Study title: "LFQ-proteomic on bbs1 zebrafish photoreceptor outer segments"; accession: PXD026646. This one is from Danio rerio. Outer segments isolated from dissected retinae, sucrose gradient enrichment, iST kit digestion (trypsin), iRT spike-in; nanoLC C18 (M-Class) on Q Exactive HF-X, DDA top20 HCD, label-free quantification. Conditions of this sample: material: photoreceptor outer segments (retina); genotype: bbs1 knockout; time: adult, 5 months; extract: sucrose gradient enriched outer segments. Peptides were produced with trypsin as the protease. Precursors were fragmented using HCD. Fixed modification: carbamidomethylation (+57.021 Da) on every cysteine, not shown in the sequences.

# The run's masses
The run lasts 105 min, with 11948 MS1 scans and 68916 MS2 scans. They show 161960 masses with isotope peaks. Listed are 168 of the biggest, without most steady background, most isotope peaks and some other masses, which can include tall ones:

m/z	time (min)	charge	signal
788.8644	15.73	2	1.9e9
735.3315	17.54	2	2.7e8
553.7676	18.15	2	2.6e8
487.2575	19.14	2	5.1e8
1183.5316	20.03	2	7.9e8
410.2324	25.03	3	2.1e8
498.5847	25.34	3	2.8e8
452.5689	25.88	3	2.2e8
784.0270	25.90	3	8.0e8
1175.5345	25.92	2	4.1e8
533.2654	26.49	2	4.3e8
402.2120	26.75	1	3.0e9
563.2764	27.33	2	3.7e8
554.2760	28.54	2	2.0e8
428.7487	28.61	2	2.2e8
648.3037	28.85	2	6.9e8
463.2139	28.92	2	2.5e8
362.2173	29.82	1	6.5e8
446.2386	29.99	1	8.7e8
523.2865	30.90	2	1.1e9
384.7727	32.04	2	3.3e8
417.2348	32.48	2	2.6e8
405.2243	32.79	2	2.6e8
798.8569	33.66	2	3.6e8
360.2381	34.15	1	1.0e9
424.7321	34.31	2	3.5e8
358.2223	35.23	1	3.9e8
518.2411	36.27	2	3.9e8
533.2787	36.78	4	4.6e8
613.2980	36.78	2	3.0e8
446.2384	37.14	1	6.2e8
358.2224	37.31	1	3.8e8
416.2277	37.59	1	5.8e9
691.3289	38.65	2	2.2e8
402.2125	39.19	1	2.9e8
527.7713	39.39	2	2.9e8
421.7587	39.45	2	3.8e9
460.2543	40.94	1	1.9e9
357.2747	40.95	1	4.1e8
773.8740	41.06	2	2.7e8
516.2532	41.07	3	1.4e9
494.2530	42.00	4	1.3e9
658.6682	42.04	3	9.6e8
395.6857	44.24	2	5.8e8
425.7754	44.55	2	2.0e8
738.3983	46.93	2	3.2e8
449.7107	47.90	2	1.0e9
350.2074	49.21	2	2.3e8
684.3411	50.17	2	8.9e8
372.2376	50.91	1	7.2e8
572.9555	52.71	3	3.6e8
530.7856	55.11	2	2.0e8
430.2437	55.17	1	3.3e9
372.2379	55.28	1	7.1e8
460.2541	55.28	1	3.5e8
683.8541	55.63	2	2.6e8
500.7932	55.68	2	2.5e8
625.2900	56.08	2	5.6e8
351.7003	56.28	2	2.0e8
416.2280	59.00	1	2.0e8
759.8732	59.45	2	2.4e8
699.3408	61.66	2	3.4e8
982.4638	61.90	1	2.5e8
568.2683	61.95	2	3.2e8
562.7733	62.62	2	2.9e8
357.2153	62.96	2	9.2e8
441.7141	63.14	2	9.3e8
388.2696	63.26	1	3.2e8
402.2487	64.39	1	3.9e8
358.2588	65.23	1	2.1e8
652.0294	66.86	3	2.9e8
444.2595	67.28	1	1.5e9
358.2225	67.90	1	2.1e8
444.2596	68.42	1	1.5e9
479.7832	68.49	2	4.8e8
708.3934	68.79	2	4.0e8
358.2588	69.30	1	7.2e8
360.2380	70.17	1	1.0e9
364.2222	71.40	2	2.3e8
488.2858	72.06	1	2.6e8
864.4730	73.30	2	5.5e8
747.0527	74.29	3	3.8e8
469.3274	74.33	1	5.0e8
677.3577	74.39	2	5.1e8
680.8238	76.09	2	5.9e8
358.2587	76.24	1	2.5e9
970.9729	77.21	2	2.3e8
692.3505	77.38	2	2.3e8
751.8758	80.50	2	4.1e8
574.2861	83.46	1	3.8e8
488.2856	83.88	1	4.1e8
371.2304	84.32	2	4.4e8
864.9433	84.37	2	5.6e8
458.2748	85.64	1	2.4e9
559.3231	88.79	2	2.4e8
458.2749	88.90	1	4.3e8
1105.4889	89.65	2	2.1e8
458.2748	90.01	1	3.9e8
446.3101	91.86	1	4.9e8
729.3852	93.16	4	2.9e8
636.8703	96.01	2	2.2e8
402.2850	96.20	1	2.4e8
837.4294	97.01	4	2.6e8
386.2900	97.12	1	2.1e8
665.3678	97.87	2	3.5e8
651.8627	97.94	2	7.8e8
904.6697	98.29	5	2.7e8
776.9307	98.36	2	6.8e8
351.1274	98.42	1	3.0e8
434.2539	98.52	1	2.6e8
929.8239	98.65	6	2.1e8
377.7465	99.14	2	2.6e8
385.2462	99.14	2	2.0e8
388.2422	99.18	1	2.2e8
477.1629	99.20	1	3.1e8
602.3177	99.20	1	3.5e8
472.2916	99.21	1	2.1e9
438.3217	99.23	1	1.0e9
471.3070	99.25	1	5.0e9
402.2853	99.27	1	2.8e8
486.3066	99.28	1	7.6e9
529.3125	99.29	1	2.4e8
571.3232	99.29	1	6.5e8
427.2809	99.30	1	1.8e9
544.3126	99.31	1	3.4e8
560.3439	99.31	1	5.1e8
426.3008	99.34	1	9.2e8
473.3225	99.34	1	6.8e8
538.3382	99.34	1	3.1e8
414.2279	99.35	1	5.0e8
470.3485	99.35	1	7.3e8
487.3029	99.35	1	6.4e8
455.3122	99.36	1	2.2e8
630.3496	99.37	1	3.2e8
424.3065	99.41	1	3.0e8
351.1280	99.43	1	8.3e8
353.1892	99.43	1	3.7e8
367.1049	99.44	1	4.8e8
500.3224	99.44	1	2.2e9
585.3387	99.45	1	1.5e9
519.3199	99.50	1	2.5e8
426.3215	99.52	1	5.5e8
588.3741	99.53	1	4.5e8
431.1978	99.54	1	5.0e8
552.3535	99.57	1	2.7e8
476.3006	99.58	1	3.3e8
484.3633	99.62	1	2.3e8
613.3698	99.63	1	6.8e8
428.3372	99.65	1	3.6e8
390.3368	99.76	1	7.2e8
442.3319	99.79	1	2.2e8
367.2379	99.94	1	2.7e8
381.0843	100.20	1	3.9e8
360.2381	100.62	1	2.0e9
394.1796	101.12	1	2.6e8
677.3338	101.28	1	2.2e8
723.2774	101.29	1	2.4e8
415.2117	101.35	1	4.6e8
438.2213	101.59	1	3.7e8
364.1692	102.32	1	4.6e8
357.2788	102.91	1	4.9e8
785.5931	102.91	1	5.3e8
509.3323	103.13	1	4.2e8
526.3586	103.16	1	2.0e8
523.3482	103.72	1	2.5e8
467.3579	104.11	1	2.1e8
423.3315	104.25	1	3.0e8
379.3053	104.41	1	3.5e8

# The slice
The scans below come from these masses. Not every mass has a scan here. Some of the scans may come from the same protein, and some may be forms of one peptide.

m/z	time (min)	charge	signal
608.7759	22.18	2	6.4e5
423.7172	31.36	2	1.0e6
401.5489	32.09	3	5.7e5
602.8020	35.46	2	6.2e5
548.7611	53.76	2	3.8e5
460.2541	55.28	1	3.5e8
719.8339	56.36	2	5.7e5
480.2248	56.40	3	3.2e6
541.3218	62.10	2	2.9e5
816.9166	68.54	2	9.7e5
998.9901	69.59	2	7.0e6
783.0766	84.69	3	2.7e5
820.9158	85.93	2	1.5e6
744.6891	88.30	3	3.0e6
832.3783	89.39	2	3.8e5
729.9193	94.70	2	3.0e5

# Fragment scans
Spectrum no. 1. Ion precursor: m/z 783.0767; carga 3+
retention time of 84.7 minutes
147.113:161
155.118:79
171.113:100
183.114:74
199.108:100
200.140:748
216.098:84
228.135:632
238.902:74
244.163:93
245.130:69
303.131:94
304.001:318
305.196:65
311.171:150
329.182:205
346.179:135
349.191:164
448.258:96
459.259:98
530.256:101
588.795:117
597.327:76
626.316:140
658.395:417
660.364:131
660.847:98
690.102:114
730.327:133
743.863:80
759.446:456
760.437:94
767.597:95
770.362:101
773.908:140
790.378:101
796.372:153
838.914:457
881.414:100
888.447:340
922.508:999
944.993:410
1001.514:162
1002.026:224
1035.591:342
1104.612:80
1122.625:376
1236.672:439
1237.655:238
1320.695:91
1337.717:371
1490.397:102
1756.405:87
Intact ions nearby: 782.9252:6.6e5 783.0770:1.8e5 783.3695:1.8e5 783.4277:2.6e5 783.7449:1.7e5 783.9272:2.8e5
Sequences that fit:
* TPFLLVGTQVDLRDDSNTVEK	strong, 90%
Fragment assignments:
y1 147.113
a2 171.113
b2 199.108
b3 346.179
b4 459.259
y10++ 588.795
y15++ 838.914
y16++ 888.447
y17++ 944.993
y18++ 1001.514

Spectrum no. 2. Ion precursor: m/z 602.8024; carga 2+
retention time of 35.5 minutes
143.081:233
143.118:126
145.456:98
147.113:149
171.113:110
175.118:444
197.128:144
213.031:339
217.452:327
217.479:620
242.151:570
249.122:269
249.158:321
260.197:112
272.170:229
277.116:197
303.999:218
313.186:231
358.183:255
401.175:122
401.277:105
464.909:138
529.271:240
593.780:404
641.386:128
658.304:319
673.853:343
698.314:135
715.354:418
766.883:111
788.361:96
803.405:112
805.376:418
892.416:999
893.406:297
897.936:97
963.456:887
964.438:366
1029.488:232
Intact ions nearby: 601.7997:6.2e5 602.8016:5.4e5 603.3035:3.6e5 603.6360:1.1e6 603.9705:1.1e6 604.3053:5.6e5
Sequences that fit:
* AAVASFEEQPR	very strong, 99%
Fragment assignments:
b2 143.081
int(AV-CO) 143.118
int(AV) 171.113
y1 175.118
b3 242.151
int(FE-CO) 249.122
y2 272.170
int(FE) 277.116
b4 313.186
y4 529.271
y5 658.304
y6-NH3 788.361
b8 805.376
y7 892.416
y8 963.456

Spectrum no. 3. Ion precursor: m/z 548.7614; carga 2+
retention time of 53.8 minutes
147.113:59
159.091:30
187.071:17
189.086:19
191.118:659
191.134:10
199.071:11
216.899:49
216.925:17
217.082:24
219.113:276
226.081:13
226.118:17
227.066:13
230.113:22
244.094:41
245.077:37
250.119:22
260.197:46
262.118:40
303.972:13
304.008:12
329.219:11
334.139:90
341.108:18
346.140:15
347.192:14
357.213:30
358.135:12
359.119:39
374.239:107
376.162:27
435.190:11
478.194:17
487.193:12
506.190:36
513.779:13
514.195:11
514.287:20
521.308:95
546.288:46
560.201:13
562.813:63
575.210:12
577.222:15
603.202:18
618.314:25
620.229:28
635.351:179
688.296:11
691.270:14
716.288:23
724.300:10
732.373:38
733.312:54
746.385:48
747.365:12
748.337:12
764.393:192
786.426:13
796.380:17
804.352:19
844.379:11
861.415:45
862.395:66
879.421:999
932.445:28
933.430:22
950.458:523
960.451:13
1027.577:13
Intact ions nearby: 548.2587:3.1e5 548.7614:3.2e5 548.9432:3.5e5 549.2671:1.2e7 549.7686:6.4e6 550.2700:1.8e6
Sequences that fit:
* DTFWAQAEK selected as M+1	moderate, 65%
Fragment assignments:
y1 147.113
imm(W) 159.091
a2 189.086
b2-H2O 199.071
b2 217.082
b3-H2O 346.140
y3 347.192
y5 546.288
y6 732.373

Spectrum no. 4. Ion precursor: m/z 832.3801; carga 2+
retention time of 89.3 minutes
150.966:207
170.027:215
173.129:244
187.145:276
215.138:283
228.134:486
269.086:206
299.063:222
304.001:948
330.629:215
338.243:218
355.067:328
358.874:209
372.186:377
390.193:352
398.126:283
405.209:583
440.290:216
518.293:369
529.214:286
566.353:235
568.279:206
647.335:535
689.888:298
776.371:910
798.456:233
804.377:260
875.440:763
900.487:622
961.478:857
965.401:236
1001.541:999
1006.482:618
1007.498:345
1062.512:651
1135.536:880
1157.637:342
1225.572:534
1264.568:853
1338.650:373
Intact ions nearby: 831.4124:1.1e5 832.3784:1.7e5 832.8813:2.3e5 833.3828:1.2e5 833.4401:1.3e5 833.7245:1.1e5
Sequences that fit:
* GDGGLEEMVEELNSGK	very strong, 99%
Fragment assignments:
int(GGL) 228.134
b4-H2O 269.086
int(LNSG) 372.186
y4 405.209
y5 518.293
y10++ 568.279
y6 647.335
y7 776.371
y8 875.440
y9 1006.482
y10 1135.536
y11 1264.568

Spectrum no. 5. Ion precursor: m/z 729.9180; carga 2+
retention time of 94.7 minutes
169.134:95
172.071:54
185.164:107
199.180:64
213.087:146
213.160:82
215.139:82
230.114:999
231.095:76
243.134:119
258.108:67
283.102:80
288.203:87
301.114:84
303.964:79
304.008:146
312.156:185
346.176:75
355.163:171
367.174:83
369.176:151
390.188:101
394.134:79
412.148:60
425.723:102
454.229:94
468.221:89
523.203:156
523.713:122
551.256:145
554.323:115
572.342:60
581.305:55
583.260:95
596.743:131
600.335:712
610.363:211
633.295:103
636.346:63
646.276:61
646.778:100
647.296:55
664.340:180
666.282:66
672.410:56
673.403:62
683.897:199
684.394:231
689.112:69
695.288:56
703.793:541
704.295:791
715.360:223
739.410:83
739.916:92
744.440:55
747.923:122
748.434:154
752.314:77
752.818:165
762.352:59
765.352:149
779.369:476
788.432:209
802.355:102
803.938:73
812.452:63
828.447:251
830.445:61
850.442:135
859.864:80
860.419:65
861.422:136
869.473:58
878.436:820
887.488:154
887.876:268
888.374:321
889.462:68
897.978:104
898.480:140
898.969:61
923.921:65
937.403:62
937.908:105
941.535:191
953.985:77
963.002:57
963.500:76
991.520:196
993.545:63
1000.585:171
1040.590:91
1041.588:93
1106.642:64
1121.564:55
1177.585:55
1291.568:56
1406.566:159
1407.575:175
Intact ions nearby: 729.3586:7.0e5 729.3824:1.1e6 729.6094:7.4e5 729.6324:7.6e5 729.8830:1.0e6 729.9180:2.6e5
Sequences that fit:
* TPFLLVGTQVDLR	strong, 90%
Fragment assignments:
y2 288.203
b3 346.176
b5-H2O 554.323
b5 572.342
y7 788.432
y8-H2O 869.473
y8 887.488
y9 1000.585
Another precursor seems to contribute: RDFVDHCDFVDPVDGVVLIDPEQVK (4+, m/z 729.11): y5 600.335, b5 633.295, y6 715.360, y7 828.447, y8 941.535

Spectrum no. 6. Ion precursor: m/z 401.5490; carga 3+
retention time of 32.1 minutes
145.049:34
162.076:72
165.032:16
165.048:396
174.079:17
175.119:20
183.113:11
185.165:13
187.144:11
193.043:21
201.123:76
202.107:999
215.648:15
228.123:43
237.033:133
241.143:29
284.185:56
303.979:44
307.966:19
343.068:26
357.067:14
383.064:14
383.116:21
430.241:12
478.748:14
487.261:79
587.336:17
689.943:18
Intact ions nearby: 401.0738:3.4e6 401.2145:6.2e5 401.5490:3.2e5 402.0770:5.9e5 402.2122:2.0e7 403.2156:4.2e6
Sequences that fit:
* DLNNISDVRR selected as M+1	moderate, 75%
Fragment assignments:
y1 175.119
a2 201.123
y3++ 215.648
y7++ 430.241
y8-NH3++ 478.748
y8++ 487.261

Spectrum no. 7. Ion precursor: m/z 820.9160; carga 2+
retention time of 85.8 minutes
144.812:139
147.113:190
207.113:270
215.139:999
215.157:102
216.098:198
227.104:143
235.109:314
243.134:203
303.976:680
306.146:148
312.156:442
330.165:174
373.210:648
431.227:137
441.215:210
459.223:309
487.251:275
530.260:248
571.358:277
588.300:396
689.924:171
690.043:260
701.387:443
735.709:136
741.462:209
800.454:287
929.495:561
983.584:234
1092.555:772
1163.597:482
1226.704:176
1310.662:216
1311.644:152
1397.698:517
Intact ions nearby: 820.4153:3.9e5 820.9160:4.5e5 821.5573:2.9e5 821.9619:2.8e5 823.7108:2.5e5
Sequences that fit: unknown

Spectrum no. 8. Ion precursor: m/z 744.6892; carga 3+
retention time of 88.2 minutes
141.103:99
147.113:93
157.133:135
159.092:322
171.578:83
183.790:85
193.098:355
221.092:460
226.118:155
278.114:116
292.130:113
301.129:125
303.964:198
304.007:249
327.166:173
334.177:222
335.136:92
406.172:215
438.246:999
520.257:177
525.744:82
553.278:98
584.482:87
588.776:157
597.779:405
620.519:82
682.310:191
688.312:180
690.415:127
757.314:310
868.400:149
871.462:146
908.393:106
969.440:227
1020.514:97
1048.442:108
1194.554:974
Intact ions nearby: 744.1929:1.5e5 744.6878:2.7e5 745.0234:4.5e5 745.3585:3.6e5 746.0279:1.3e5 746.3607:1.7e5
Sequences that fit:
* GYIWNYGAIPQTWEDPGHK	very strong, 99%
Fragment assignments:
y1 147.113
imm(W) 159.092
a2 193.098
b2 221.092
int(PQ) 226.118
int(NY) 278.114
int(YGA) 292.130
int(WN) 301.129
int(PQT) 327.166
b3 334.177
int(NYG) 335.136
int(NYGA) 406.172
y4 438.246
b4 520.257
y5 553.278
y10-H2O++ 588.776
y10++ 597.779
y6 682.310
int(PQTWED) 757.314
y7 868.400
b8-NH3 908.393
y8 969.440
y10 1194.554

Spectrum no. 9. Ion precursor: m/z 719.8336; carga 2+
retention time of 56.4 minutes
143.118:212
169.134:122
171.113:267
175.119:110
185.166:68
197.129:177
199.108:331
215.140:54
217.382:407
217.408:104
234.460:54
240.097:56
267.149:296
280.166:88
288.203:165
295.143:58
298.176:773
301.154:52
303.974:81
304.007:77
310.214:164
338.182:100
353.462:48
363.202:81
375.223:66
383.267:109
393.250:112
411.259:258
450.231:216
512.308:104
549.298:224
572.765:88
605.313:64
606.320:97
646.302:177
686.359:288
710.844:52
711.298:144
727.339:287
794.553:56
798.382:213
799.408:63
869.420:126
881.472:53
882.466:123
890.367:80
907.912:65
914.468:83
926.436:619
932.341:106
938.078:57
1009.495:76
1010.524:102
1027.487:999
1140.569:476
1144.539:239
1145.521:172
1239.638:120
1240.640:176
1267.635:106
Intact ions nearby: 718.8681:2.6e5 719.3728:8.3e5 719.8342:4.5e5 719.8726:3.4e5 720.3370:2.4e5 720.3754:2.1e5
Sequences that fit:
* FFDDDLHVSTSR	very strong, 99%
Fragment assignments:
y1 175.119
a2 267.149
b2 295.143
y3 363.202
y4 450.231
y5 549.298
y10++ 572.765
y11++ 646.302
y6 686.359
b7 890.367
y8 914.468

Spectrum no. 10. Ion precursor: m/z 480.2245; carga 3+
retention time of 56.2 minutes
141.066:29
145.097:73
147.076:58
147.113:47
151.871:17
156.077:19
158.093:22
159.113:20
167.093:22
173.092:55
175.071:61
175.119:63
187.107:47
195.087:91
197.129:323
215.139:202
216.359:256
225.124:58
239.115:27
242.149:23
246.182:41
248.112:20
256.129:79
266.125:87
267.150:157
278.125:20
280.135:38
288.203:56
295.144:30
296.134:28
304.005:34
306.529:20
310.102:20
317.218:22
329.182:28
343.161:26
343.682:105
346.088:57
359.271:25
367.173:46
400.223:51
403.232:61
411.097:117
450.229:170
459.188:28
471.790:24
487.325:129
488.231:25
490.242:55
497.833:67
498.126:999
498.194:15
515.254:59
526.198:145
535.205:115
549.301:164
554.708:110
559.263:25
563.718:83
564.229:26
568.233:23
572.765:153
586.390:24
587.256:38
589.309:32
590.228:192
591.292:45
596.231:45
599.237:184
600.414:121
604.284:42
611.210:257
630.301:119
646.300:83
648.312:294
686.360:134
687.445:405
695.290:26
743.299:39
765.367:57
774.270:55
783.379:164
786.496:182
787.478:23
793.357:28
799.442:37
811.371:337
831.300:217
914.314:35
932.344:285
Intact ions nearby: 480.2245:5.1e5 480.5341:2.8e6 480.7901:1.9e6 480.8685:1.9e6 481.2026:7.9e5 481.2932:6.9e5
Same neutral mass as scan 9, at another charge and at about the same time. Recurring here: that scan's b2, y1, y4, y5, y6, y10++ and y11++.
Sequences that fit:
* FFDDDLHVSTSR	strong, 90%
Fragment assignments:
y1-NH3 158.093
y1 175.119
a2 267.150
b2 295.144
y6++ 343.682
y7++ 400.223
y4 450.229
y9++ 515.254
y5 549.301
y10++ 572.765
y11++ 646.300
y6 686.360
y7 799.442

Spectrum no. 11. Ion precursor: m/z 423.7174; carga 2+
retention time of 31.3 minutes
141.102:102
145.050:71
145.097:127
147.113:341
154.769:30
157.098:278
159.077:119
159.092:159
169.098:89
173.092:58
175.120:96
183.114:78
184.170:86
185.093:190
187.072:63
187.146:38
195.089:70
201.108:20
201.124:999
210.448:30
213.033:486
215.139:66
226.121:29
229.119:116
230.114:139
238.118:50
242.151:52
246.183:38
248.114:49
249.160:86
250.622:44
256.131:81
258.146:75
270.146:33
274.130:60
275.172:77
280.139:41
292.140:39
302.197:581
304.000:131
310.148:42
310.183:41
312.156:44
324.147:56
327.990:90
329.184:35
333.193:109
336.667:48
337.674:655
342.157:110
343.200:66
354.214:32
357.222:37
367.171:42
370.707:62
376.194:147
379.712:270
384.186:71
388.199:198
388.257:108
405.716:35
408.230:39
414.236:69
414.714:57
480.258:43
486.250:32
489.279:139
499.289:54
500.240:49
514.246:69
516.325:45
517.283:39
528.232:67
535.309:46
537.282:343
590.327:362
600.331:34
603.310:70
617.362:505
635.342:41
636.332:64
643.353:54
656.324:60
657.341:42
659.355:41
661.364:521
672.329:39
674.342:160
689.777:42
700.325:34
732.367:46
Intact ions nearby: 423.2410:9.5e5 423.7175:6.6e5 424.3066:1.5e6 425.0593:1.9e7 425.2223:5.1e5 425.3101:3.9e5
Sequences that fit:
* ATHGFWK	very strong, 99%
Fragment assignments:
a2 145.097
y1 147.113
imm(W) 159.092
b2 173.092
b3-H2O 292.140
b3 310.148
y2 333.193
y5++ 337.674
int(HGF) 342.157
b4 367.171
y6++ 388.199
prec-H2O++ 414.714
y3 480.258
a5 486.250
b5 514.246
int(HGFW) 528.232
y4 537.282
a6 672.329
y5 674.342
b6 700.325

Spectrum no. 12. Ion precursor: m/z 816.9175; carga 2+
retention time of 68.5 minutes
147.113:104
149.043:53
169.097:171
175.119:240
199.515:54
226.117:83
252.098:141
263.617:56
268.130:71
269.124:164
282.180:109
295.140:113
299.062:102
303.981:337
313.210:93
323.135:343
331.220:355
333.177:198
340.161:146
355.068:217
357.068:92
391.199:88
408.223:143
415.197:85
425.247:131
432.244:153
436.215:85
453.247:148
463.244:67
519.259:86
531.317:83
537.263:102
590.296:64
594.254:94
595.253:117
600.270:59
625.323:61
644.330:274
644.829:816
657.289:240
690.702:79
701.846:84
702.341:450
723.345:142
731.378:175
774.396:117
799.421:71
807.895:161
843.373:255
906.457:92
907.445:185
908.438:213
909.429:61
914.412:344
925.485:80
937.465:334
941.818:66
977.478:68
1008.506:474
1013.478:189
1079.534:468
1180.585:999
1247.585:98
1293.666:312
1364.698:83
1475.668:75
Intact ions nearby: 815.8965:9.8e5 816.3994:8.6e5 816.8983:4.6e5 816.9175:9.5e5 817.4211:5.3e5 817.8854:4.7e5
Sequences that fit:
* NGPALTAAYNEVVGEK	very strong, 99%
Fragment assignments:
y1 147.113
int(PA) 169.097
int(GPA) 226.117
b3-NH3 252.098
b3 269.124
int(PAL) 282.180
b4-NH3 323.135
y3 333.177
b4 340.161
a5 425.247
y4 432.244
b5-NH3 436.215
b5 453.247
y5 531.317
b6-NH3 537.263
b7 625.323
y14++ 731.378
y7 774.396
y8 937.465
y9 1008.506
y10 1079.534
y11 1180.585
y12 1293.666
y13 1364.698

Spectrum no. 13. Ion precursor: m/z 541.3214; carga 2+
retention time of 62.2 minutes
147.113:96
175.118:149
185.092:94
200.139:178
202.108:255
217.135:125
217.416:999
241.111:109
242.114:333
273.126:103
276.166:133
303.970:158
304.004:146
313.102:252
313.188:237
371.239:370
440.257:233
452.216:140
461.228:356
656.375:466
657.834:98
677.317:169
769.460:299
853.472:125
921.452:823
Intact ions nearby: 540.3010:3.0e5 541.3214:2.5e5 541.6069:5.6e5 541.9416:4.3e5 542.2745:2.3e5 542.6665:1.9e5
Sequences that fit:
* LAQLGLDPVR	moderate, 75%
Fragment assignments:
y1 175.118
b3 313.188
y3 371.239
y8-H2O++ 440.257
y6 656.375
y7 769.460

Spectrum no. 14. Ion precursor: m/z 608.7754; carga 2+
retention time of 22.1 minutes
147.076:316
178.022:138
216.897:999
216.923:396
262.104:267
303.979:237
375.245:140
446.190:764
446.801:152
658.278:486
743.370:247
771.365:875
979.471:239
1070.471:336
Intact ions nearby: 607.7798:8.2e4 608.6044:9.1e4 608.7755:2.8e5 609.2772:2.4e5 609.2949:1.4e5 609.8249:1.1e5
Sequences that fit:
* AEADRDIPSDQ	strong, 90%
Fragment assignments:
y1 147.076
y2 262.104
y4 446.190
b6 658.278
a7 743.370
b7 771.365
b10 1070.471

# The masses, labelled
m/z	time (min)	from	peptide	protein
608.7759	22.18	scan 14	AEADRDIPSDQ	ctbp1l
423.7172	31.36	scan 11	ATHGFWK	ppa1b
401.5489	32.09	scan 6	DLNNISDVRR selected as M+1 (uncertain)	ppa1b, if the peptide is right
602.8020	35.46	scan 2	AAVASFEEQPR	dbnlb
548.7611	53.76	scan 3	DTFWAQAEK selected as M+1 (uncertain)	dbnlb, if the peptide is right
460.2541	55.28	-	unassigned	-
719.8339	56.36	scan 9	FFDDDLHVSTSR	pde6d
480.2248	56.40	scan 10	FFDDDLHVSTSR	pde6d
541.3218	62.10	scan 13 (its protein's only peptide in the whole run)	LAQLGLDPVR (uncertain)	tab1, if the peptide is right (rests on one peptide)
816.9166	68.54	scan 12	NGPALTAAYNEVVGEK	dbnlb
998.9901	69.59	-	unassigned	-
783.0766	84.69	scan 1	TPFLLVGTQVDLRDDSNTVEK	a variant or close relative of cdc42
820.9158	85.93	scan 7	unassigned	-
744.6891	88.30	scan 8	GYIWNYGAIPQTWEDPGHK	ppa1b
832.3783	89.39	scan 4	GDGGLEEMVEELNSGK	dbnlb
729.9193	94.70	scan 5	TPFLLVGTQVDLR	a variant or close relative of cdc42

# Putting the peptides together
- Scans 1 and 5: 2 peptides of Cell division control protein 42 homolog (cdc42, Q52WY2) or of its close relatives.
- Scans 2, 4 and 12: 3 peptides of Drebrin-like b isoform X3 (dbnlb, A0A8M2BES7). These scans cover residues 8-23, 46-61 and 321-331 of its 451 residues. Scan 3 may belong here too.
- Scans 8 and 11: 2 peptides of inorganic diphosphatase (ppa1b, Q568N9). These scans cover residues 90-108 and 223-229 of its 291 residues. Scan 6 may belong here too.